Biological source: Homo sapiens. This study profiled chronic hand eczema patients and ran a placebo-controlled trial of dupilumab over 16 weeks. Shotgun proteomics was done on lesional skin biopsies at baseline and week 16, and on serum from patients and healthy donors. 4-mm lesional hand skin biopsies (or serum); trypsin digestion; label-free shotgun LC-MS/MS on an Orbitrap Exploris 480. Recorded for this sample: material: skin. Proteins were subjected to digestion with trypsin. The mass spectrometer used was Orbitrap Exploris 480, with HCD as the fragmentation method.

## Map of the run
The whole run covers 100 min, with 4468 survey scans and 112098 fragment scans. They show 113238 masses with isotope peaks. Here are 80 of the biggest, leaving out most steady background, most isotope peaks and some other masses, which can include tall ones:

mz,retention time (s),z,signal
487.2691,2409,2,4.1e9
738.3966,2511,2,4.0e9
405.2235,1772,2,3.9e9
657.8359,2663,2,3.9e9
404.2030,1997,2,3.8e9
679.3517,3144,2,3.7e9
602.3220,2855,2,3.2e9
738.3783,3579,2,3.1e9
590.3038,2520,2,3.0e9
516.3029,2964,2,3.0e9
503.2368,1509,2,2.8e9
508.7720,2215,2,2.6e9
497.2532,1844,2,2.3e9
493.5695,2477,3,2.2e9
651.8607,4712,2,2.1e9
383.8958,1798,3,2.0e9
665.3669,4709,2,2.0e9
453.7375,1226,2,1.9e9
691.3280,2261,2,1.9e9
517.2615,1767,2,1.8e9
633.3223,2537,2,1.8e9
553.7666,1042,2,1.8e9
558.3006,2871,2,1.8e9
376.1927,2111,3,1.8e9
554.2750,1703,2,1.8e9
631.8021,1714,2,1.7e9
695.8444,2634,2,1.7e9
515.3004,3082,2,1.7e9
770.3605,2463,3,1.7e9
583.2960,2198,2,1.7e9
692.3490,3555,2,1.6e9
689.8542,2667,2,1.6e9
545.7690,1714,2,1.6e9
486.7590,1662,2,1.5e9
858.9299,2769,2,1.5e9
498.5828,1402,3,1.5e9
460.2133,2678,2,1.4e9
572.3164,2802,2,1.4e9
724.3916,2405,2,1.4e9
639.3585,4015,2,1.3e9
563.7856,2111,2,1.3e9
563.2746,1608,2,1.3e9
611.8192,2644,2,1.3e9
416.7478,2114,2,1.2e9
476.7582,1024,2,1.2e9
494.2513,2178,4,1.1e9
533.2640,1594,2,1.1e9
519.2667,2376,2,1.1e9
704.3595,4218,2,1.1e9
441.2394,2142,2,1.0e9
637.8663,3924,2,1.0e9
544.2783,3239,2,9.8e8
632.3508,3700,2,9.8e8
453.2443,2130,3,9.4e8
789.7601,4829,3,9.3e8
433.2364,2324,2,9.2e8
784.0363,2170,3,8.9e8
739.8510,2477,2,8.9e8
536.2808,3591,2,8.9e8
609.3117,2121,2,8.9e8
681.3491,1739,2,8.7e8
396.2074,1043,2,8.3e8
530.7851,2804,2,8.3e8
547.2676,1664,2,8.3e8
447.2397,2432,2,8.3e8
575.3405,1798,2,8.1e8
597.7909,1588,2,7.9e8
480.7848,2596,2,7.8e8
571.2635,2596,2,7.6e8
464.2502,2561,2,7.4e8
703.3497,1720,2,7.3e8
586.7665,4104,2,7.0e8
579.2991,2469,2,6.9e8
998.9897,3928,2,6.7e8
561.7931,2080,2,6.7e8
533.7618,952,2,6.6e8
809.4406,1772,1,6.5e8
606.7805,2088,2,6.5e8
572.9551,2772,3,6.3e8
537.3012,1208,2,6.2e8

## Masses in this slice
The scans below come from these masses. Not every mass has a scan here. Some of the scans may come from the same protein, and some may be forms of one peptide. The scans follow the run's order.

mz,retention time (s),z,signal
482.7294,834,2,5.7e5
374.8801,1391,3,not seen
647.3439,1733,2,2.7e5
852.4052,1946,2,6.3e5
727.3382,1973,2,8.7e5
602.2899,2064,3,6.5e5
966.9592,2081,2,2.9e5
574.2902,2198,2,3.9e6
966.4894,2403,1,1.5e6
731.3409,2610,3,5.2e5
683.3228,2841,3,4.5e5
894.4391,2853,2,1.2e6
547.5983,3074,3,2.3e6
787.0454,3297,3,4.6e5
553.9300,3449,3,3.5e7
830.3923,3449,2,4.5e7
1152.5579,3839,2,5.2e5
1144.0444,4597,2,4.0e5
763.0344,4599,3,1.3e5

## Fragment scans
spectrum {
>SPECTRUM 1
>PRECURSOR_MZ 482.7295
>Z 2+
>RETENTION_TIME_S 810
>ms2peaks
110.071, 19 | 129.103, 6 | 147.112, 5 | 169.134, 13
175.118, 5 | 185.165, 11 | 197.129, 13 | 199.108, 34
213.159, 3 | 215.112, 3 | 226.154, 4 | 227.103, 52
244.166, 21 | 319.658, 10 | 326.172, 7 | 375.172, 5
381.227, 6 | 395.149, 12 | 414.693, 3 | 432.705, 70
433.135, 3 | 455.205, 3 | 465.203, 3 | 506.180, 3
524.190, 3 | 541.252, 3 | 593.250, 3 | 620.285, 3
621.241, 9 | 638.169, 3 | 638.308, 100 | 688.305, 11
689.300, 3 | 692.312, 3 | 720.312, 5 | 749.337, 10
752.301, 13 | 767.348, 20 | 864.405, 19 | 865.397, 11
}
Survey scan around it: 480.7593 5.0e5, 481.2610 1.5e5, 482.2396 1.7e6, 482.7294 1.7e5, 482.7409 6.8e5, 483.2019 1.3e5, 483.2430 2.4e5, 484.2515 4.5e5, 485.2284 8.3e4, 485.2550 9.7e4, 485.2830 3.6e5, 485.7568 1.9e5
Annotated peaks:
m/z 175.12: y(1) +R
m/z 752.30: y(6)
m/z 865.40: y(7) +L
m/z 213.16: b(2) +VL
m/z 688.31: y(6)-CH4SO
m/z 185.17: a(2)
Putative peptide: VLSM[+15.9949]DNNR (45%)

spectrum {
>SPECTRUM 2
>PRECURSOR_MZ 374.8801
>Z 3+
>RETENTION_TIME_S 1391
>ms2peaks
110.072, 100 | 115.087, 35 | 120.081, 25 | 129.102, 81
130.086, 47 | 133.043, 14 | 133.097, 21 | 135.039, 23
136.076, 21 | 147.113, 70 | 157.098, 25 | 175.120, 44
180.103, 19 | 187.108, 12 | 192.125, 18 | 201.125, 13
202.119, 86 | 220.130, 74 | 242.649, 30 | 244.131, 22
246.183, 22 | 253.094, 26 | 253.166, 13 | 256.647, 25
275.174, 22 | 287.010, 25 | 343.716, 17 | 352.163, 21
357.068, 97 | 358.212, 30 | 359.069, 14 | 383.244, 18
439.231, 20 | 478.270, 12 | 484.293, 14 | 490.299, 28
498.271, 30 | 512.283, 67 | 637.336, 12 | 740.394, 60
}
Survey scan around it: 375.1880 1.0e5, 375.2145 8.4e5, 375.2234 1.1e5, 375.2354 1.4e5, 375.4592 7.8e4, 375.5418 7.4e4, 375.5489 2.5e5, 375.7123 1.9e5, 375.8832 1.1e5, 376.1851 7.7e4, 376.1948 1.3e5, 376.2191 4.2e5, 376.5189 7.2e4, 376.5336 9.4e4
Annotated peaks: -
Putative peptide: unassigned

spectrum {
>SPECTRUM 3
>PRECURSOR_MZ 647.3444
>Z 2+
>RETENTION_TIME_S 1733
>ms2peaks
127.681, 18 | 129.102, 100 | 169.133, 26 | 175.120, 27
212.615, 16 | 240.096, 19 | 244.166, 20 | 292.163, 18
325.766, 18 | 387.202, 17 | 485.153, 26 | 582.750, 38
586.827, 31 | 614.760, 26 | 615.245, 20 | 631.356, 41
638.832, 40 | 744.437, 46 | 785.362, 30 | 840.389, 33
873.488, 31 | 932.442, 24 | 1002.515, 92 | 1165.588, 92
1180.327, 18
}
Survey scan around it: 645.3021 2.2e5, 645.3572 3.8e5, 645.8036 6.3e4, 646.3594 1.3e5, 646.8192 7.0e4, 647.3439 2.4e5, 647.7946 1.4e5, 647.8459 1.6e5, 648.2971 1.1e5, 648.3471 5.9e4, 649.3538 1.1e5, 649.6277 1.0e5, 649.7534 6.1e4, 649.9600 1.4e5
Annotated peaks:
m/z 175.12: y(1) +R
m/z 631.36: y(6)
m/z 744.44: y(7) +L
m/z 873.49: y(8) +E
m/z 1002.52: y(9) +E
m/z 1165.59: y(10) +Y
m/z 292.16: b(2) +KY
m/z 387.20: y(4)-NH3
m/z 638.83: precursor-NH3++
Putative peptide: KYEELQVTAGR (99%)

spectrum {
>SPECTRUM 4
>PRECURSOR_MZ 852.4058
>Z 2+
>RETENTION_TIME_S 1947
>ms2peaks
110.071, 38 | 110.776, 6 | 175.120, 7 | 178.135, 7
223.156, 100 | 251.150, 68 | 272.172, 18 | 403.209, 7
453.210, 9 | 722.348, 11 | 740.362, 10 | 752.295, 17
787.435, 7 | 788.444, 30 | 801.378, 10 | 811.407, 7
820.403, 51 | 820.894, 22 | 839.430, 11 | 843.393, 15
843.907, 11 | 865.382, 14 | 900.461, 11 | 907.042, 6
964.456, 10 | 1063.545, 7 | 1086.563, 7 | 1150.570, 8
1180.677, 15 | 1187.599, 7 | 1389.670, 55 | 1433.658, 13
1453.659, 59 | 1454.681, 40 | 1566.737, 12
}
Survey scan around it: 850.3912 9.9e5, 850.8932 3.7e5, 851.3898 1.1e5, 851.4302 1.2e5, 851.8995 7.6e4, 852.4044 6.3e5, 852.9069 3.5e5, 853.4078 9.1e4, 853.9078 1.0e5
Annotated peaks:
m/z 175.12: y(1) +R
m/z 403.21: y(3) +NN
m/z 752.30: y(6) +SM[+15.9949]D
m/z 865.38: y(7) +L
m/z 964.46: y(8) +V
m/z 1150.57: y(10) +SV
m/z 1453.66: y(13) +SDT
m/z 1566.74: y(14) +I
m/z 251.15: b(2) +HI
m/z 453.21: b(4) +SD
m/z 740.36: b(7) +TSV
m/z 839.43: b(8) +V
m/z 900.46: y(8)-CH4SO
m/z 1086.56: y(10)-CH4SO
m/z 1187.60: y(11)-CH4SO
m/z 1389.67: y(13)-CH4SO
m/z 722.35: b(7)-H2O
m/z 223.16: a(2)
m/z 820.40: precursor-CH4SO++
m/z 843.39: precursor-H2O++
m/z 843.91: precursor-NH3++
m/z 110.07: imm H
Putative peptide: HISDTSVVLSM[+15.9949]DNNR (99%)

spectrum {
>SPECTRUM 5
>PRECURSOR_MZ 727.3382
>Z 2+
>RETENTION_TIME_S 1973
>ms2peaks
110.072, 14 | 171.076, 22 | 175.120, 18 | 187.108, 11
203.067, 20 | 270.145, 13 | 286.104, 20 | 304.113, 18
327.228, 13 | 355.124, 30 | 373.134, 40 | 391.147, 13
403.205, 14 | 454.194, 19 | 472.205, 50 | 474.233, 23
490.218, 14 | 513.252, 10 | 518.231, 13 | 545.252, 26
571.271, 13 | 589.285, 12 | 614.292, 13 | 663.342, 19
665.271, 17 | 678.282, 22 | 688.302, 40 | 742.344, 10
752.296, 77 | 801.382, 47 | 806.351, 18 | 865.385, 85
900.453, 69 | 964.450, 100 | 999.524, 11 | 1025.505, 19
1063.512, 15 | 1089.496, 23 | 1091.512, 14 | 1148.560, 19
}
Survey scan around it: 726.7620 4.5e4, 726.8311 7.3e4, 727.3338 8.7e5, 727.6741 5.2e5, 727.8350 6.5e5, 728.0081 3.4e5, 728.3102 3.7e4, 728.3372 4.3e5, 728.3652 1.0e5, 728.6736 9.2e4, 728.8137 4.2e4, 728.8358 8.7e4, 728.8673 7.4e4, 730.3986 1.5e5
Relative to scan 4, the neutral mass is about 250.14 Da lighter. Recurring here: scan 4's y(1), y(3), y(6), y(7) and y(8). Moved by the same mass: that scan's b(7) to 490.22 (b(5) here), b(8) to 589.29 (b(6) here).
Annotated peaks:
m/z 175.12: y(1) +R
m/z 403.21: y(3) +NN
m/z 518.23: y(4) +D
m/z 665.27: y(5) +M[+15.9949]
m/z 752.30: y(6) +S
m/z 865.39: y(7) +L
m/z 964.45: y(8) +V
m/z 1063.51: y(9) +V
m/z 203.07: b(2) +SD
m/z 304.11: b(3) +T
m/z 391.15: b(4) +S
m/z 490.22: b(5) +V
m/z 589.29: b(6) +V
m/z 688.30: y(6)-CH4SO
m/z 801.38: y(7)-CH4SO
m/z 900.45: y(8)-CH4SO
m/z 999.52: y(9)-CH4SO
m/z 286.10: b(3)-H2O
m/z 373.13: b(4)-H2O
m/z 472.21: b(5)-H2O
m/z 571.27: b(6)-H2O
m/z 187.11: int(SV)
Putative peptide: SDTSVVLSM[+15.9949]DNNR (90%)

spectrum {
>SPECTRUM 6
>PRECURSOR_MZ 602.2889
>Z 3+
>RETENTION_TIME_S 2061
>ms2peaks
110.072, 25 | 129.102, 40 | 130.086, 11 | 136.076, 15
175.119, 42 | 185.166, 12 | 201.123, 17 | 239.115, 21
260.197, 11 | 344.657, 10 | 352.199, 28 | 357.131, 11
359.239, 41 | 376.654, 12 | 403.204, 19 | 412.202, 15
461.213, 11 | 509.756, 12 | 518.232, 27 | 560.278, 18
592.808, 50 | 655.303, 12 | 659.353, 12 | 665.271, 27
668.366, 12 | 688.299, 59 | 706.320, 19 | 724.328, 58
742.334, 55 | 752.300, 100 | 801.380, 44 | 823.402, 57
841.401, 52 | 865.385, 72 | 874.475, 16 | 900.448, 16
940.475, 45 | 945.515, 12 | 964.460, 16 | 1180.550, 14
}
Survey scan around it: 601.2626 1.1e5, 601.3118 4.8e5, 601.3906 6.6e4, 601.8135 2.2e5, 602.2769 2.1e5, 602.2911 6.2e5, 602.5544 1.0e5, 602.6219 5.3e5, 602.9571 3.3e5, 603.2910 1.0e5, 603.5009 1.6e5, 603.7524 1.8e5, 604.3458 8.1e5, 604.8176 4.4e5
Compared with scan 4, this peptide measures about 101.05 Da heavier. The peaks in common include scan 4's y(1), y(3), y(6), y(7) and y(8). Shifted by that mass: scan 4's b(2) to 352.20 (b(3) here), b(7) to 841.40 (b(8) here), b(8) to 940.48 (b(9) here).
Annotated peaks:
m/z 175.12: y(1) +R
m/z 403.20: y(3) +NN
m/z 518.23: y(4) +D
m/z 665.27: y(5) +M[+15.9949]
m/z 752.30: y(6) +S
m/z 376.65: y(6)++
m/z 865.39: y(7) +L
m/z 964.46: y(8) +V
m/z 239.12: b(2) +TH
m/z 352.20: b(3) +I
m/z 655.30: b(6) +SDT
m/z 742.33: b(7) +S
m/z 841.40: b(8) +V
m/z 940.48: b(9) +V
m/z 688.30: y(6)-CH4SO
m/z 344.66: y(6)-CH4SO++
m/z 724.33: b(7)-H2O
m/z 823.40: b(8)-H2O
m/z 412.20: b(8)-H2O++
m/z 201.12: int(IS)
m/z 110.07: imm H
Putative peptide: THISDTSVVLSM[+15.9949]DNNR (99%)

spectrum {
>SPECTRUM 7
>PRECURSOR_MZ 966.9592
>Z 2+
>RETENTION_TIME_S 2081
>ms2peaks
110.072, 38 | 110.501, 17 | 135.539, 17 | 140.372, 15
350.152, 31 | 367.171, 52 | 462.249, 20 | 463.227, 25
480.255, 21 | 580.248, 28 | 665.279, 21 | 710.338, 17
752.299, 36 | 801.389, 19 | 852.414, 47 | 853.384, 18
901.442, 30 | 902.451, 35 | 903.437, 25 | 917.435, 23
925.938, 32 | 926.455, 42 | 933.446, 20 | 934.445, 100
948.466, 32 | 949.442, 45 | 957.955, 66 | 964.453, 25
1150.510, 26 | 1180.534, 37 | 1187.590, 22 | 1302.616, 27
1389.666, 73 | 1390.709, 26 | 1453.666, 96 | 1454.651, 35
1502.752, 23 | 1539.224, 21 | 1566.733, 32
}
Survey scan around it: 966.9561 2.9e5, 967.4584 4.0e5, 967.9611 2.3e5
Relative to scan 6, this peptide measures about 128.06 Da heavier. The peaks in common include that scan's y(5), y(6) and y(8). Moved by the same mass: scan 6's b(2) to 367.17 (b(3) here), b(3) to 480.26 (b(4) here).
Annotated peaks:
m/z 665.28: y(5)
m/z 752.30: y(6) +S
m/z 964.45: y(8) +VL
m/z 1453.67: y(13)
m/z 1566.73: y(14) +I
m/z 852.41: y(15)++ +H
m/z 367.17: b(3) +QTH
m/z 480.26: b(4) +I
m/z 801.39: y(7)-CH4SO
m/z 1389.67: y(13)-CH4SO
m/z 1502.75: y(14)-CH4SO
m/z 350.15: b(3)-NH3
m/z 462.25: b(4)-H2O
m/z 463.23: b(4)-NH3
m/z 853.38: b(8)-NH3
m/z 957.96: precursor-H2O++
m/z 110.07: imm H
Putative peptide: QTHISDTSVVLSM[+15.9949]DNNR (90%)

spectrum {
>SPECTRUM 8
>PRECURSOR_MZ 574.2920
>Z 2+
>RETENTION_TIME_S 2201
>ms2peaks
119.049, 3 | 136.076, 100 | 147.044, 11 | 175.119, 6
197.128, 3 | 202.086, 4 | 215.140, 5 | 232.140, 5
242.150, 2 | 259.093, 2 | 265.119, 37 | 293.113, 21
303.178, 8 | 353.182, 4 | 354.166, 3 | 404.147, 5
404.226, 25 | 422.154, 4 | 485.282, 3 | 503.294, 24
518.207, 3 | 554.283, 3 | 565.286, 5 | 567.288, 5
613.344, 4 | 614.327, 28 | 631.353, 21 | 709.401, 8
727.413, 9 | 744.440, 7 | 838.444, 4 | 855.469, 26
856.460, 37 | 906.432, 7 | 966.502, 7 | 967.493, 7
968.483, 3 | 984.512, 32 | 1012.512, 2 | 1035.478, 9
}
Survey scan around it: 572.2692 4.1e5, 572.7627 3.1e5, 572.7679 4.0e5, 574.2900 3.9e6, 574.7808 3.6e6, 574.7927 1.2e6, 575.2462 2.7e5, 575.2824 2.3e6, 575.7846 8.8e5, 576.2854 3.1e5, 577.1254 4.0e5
Relative to scan 3, the neutral mass is about 146.10 Da lighter. The peaks in common include scan 3's y(1), y(6) and y(7).
Annotated peaks:
m/z 175.12: y(1) +R
m/z 232.14: y(2) +G
m/z 303.18: y(3) +A
m/z 404.23: y(4) +T
m/z 503.29: y(5) +V
m/z 631.35: y(6) +Q
m/z 744.44: y(7) +L
m/z 855.47: y(8) +E[-18.0106]
m/z 984.51: y(9) +E
m/z 293.11: b(2) +YE
m/z 404.15: b(3) +E[-18.0106]
m/z 485.28: y(5)-H2O
m/z 613.34: y(6)-H2O
m/z 614.33: y(6)-NH3
m/z 727.41: y(7)-NH3
m/z 838.44: y(8)-NH3
m/z 966.50: y(9)-H2O
m/z 967.49: y(9)-NH3
m/z 265.12: a(2)
m/z 565.29: precursor-H2O++
m/z 242.15: int(LQ)
m/z 353.18: int(E[-18.0106]LQ)
m/z 354.17: int(EE[-18.0106]L)
m/z 136.08: imm Y
Putative peptide: YEE[-18.0106]LQVTAGR (90%)

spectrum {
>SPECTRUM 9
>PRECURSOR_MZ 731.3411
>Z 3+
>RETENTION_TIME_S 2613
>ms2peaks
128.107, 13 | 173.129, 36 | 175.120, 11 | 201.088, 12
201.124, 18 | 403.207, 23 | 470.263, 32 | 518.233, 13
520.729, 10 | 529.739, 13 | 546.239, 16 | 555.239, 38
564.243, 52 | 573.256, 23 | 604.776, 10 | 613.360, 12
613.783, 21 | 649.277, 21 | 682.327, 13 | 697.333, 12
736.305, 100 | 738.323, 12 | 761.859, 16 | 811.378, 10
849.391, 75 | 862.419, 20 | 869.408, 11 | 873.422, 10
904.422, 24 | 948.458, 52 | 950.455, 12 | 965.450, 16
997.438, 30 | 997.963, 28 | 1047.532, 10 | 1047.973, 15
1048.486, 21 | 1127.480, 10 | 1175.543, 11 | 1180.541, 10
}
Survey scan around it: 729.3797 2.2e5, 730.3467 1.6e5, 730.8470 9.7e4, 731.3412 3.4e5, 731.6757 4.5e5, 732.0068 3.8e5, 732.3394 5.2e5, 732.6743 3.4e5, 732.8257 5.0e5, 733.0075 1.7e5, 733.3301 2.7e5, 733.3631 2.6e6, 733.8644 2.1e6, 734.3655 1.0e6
Against scan 6, this peptide measures about 387.16 Da heavier. The peaks in common include scan 6's y(1), y(3) and y(4).
Annotated peaks:
m/z 175.12: y(1) +R
m/z 403.21: y(3) +NN
m/z 518.23: y(4) +D
m/z 649.28: y(5) +M
m/z 736.31: y(6) +S
m/z 849.39: y(7) +L
m/z 948.46: y(8) +V
m/z 1047.53: y(9) +V
m/z 529.74: b(9)++
m/z 573.26: b(10)++ +S
m/z 950.46: y(17)-NH3++
m/z 738.32: b(6)-NH3
m/z 520.73: b(9)-H2O++
m/z 1127.48: b(10)-H2O
m/z 564.24: b(10)-H2O++
m/z 613.78: b(11)-H2O++
m/z 173.13: int(IS-CO)
m/z 201.12: int(IS)
Putative peptide: QM[+15.9949]QTHISDTSVVLSMDNNR (95%)

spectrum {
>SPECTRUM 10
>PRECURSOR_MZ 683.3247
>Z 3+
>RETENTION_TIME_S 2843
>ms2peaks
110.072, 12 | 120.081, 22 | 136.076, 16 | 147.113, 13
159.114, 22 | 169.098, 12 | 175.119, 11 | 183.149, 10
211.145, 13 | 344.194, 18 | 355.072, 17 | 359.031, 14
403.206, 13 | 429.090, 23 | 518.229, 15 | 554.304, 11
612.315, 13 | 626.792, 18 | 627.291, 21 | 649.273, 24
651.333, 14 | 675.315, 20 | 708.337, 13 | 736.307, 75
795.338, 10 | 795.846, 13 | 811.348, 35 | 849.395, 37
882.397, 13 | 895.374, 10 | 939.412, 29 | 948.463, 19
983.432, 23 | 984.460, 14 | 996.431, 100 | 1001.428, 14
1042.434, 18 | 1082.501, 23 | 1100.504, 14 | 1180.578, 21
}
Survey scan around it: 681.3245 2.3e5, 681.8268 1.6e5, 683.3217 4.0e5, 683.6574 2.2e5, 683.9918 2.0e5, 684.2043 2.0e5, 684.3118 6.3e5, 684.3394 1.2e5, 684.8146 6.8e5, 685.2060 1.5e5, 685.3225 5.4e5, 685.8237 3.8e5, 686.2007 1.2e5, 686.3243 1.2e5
Compared with scan 9, this peptide measures about 144.05 Da lighter. The peaks in common include scan 9's y(1), y(3), y(4), y(5), y(6), y(7) and y(8).
Annotated peaks:
m/z 175.12: y(1) +R
m/z 403.21: y(3) +NN
m/z 518.23: y(4) +D
m/z 649.27: y(5) +M
m/z 736.31: y(6) +S
m/z 849.40: y(7) +L
m/z 948.46: y(8) +V
m/z 1001.43: b(9)
m/z 1100.50: b(10) +V
m/z 795.34: b(7)-H2O
m/z 983.43: b(9)-H2O
m/z 1082.50: b(10)-H2O
m/z 110.07: imm H
Putative peptide: MQTHISDTSVVLSMDNNR (90%)

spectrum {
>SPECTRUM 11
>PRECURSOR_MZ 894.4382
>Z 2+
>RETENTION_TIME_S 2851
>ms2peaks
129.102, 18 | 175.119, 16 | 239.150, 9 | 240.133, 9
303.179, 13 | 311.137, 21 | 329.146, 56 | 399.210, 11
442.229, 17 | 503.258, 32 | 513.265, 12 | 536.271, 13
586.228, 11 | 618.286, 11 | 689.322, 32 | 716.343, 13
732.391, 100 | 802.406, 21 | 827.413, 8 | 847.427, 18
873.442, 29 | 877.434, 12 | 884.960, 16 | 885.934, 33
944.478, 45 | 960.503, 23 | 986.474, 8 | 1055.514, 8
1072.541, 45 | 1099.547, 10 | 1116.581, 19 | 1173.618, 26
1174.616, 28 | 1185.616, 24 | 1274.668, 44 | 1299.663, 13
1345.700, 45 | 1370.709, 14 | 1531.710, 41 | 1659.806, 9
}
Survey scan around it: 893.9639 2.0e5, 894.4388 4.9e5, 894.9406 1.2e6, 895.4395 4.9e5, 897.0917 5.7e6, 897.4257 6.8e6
Annotated peaks:
m/z 175.12: y(1) +R
m/z 303.18: y(2) +Q
m/z 503.26: y(4) +AE
m/z 618.29: y(5) +D
m/z 689.32: y(6) +A
m/z 802.41: y(7) +I
m/z 873.44: y(8) +A
m/z 944.48: y(9) +A
m/z 1072.54: y(10) +Q
m/z 1185.62: y(11) +L
m/z 1531.71: y(14) +C[+57.0215]AN[+0.9840]
m/z 716.34: b(6)
m/z 986.47: b(9) +QAA
m/z 1099.55: b(10) +I
m/z 1055.51: y(10)-NH3
m/z 239.15: b(2)-H2O
m/z 240.13: b(2)-NH3
m/z 586.23: b(5)-NH3
m/z 885.93: precursor-NH3++
m/z 311.14: int(AEQ-H2O)
m/z 329.15: int(AEQ)
Putative peptide: KQC[+57.0215]AN[+0.9840]LQAAIADAEQR (45%); else KQ[+0.9840]C[+57.0215]ANLQAAIADAEQR (35%)
The peaks do not settle the modification site.

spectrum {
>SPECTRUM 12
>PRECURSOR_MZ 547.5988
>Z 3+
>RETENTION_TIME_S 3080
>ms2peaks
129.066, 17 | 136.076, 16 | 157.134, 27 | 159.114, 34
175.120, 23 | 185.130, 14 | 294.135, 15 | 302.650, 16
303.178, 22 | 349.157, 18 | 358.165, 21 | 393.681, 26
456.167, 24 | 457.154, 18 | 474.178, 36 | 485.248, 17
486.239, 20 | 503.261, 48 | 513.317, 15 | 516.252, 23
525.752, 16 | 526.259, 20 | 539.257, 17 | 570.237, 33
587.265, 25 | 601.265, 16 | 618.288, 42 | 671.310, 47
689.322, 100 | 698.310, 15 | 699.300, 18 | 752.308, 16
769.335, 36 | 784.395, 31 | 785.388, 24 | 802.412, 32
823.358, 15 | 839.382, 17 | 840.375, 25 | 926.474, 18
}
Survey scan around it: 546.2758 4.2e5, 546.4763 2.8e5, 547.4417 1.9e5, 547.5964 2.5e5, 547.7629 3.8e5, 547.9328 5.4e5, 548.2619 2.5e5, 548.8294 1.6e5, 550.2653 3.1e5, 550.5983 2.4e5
Annotated peaks: -
Putative peptide: unknown

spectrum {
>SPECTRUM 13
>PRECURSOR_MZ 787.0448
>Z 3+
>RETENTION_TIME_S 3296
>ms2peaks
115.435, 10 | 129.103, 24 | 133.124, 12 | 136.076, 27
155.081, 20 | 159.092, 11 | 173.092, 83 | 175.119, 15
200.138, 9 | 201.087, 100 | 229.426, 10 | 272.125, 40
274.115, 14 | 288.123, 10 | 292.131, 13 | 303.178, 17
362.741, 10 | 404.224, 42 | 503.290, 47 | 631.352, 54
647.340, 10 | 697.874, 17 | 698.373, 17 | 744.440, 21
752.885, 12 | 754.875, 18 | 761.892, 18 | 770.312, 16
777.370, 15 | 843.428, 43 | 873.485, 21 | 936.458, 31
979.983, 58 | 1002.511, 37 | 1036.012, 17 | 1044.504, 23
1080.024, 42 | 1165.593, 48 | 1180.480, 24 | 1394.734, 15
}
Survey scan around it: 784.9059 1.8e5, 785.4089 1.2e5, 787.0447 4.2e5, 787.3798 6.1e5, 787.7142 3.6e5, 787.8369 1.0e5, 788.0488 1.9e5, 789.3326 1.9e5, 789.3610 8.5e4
Relative to scan 3, this peptide measures about 1065.44 Da heavier. Shared peaks include scan 3's y(1), y(6), y(7), y(8), y(9) and y(10).
Annotated peaks:
m/z 175.12: y(1) +R
m/z 303.18: y(3) +AG
m/z 404.22: y(4) +T
m/z 503.29: y(5) +V
m/z 631.35: y(6) +Q
m/z 744.44: y(7) +L
m/z 873.49: y(8) +E
m/z 1002.51: y(9) +E
m/z 1165.59: y(10) +Y
m/z 647.34: y(11)++ +K
m/z 1394.73: y(12) +T
m/z 697.87: y(12)++
m/z 761.89: y(13)++ +Q
m/z 843.43: y(14)++ +Y
m/z 936.46: y(15)++ +W
m/z 979.98: y(16)++ +S
m/z 1044.50: y(17)++ +E
m/z 1080.02: y(18)++ +A
m/z 201.09: b(2) +AE
m/z 272.13: b(3) +A
m/z 752.89: y(13)-H2O++
m/z 1036.01: y(17)-NH3++
m/z 173.09: a(2)
m/z 292.13: int(YQ)
m/z 136.08: imm Y
m/z 159.09: imm W
m/z 698.37: y(12)++ isotope
Putative peptide: AEAESWYQTKYEELQVTAGR (99%)

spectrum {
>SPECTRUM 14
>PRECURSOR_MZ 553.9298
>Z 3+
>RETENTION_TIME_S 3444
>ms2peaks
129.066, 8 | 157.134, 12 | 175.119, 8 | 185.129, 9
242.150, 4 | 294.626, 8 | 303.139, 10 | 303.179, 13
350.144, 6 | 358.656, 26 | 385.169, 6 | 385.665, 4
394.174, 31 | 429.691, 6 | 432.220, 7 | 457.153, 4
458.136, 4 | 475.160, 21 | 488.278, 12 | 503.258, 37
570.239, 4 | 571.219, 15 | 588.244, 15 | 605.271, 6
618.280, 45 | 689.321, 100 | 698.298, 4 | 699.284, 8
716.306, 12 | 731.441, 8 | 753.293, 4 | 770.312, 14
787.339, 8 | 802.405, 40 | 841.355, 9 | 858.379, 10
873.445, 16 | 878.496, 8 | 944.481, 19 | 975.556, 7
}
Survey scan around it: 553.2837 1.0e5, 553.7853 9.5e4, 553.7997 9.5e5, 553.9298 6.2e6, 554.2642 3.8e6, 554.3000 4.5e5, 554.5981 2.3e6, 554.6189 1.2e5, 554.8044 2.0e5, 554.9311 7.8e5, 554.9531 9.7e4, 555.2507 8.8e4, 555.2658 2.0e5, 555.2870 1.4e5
Annotated peaks:
m/z 175.12: y(1) +R
m/z 303.18: y(2) +Q
m/z 432.22: y(3) +E
m/z 503.26: y(4) +A
m/z 618.28: y(5) +D
m/z 689.32: y(6) +A
m/z 802.41: y(7) +I
m/z 873.45: y(8) +A
m/z 944.48: y(9) +A
m/z 475.16: b(4)
m/z 588.24: b(5) +L
m/z 716.31: b(6) +Q
m/z 787.34: b(7) +A
m/z 858.38: b(8) +A
m/z 457.15: b(4)-H2O
m/z 458.14: b(4)-NH3
m/z 570.24: b(5)-H2O
m/z 571.22: b(5)-NH3
m/z 698.30: b(6)-H2O
m/z 699.28: b(6)-NH3
m/z 770.31: b(7)-NH3
m/z 841.36: b(8)-NH3
m/z 157.13: int(AI-CO)
m/z 185.13: int(AI)
m/z 242.15: int(LQ)
Putative peptide: QC[+57.0215]AN[+0.9840]LQAAIADAEQR (95%)

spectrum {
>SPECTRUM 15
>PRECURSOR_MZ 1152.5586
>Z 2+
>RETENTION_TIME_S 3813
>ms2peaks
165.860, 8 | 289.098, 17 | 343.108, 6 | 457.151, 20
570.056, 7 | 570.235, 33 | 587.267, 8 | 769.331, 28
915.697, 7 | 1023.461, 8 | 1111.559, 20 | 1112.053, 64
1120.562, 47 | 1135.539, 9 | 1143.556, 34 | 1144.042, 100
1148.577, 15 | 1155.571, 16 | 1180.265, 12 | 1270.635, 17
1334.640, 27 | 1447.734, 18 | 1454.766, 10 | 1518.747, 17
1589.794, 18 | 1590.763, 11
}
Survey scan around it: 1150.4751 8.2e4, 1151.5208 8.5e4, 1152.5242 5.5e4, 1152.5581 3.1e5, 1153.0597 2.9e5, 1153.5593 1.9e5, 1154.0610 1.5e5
Annotated peaks:
m/z 1148.58: y(10)
m/z 1334.64: y(12) +AD
m/z 1447.73: y(13) +I
m/z 1518.75: y(14) +A
m/z 1589.79: y(15) +A
m/z 289.10: b(2) +QC[+57.0215]
m/z 587.27: b(5) +ANL
m/z 1270.64: y(12)-CH4SO
m/z 1454.77: y(14)-CH4SO
m/z 343.11: b(3)-NH3
m/z 457.15: b(4)-NH3
m/z 570.24: b(5)-NH3
m/z 769.33: b(7)-NH3
m/z 1120.56: precursor-CH4SO++
m/z 1143.56: precursor-H2O++
m/z 1144.04: precursor-NH3++
Putative peptide: QC[+57.0215]ANLQAAIADAEQRGEM[+15.9949]ALK (90%)

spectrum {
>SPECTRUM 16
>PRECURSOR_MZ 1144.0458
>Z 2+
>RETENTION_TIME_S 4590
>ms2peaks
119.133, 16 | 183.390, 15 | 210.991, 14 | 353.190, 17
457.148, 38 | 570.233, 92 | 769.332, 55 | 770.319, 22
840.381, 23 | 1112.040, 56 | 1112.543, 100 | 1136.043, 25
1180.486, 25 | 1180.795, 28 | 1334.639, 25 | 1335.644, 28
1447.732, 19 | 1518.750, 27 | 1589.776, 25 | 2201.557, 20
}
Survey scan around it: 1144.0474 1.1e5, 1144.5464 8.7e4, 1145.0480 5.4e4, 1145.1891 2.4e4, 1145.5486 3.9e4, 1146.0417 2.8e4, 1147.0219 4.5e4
Relative to scan 15, this peptide measures about 17.03 Da lighter. The peaks in common include scan 15's y(12), y(13), y(14) and y(15). Moved by the same mass: scan 15's b(5) to 570.23.
Annotated peaks:
m/z 1334.64: y(12)
m/z 1447.73: y(13) +I
m/z 1518.75: y(14) +A
m/z 1589.78: y(15) +A
m/z 457.15: b(4)
m/z 570.23: b(5) +L
m/z 769.33: b(7) +QA
m/z 840.38: b(8) +A
m/z 1112.04: precursor-CH4SO++
m/z 1112.54: precursor-CH4SO++ isotope
m/z 1335.64: y(12) isotope
Putative peptide: [-17.0265]-QC[+57.0215]ANLQAAIADAEQRGEM[+15.9949]ALK (90%)

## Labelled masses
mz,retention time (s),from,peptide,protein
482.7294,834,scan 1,VLSM[+15.9949]DNNR (only a guess),"KRT6A (or a close relative), if the peptide is right"
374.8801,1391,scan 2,unknown,-
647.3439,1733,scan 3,KYEELQVTAGR,KRT6A (or a close relative)
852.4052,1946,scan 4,HISDTSVVLSM[+15.9949]DNNR,KRT6A (or a close relative)
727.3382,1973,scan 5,SDTSVVLSM[+15.9949]DNNR,KRT6A (or a close relative)
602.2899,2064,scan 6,THISDTSVVLSM[+15.9949]DNNR,KRT6A (or a close relative)
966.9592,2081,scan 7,QTHISDTSVVLSM[+15.9949]DNNR,KRT6A (or a close relative)
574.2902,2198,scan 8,YEE[-18.0106]LQVTAGR,KRT6A (or a close relative)
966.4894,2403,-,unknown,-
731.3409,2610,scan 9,QM[+15.9949]QTHISDTSVVLSMDNNR,KRT6A (or a close relative)
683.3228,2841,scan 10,MQTHISDTSVVLSMDNNR,KRT6A (or a close relative)
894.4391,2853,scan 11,KQC[+57.0215]AN[+0.9840]LQAAIADAEQR (only a guess),"KRT6A (or a close relative), if the peptide is right"
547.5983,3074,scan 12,unknown,-
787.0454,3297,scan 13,AEAESWYQTKYEELQVTAGR,KRT6A (or a close relative)
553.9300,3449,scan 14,QC[+57.0215]AN[+0.9840]LQAAIADAEQR,KRT6A (or a close relative)
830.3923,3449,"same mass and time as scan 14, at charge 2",QC[+57.0215]AN[+0.9840]LQAAIADAEQR,KRT6A (or a close relative)
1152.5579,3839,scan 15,QC[+57.0215]ANLQAAIADAEQRGEM[+15.9949]ALK,KRT6A (or a close relative)
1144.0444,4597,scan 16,[-17.0265]-QC[+57.0215]ANLQAAIADAEQRGEM[+15.9949]ALK,KRT6A (or a close relative)
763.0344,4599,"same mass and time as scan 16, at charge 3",[-17.0265]-QC[+57.0215]ANLQAAIADAEQRGEM[+15.9949]ALK,KRT6A (or a close relative)

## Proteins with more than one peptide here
- Scans 3, 4, 5, 6, 7, 8, 9, 10, 13, 14, 15 and 16: 11 peptides of Keratin, type II cytoskeletal 6A (KRT6A, P02538). These scans cover residues 308-326, 350-369 and 401-421 of its 564 residues. Each could also come from a close relative. Scans 1 and 11 may belong here too.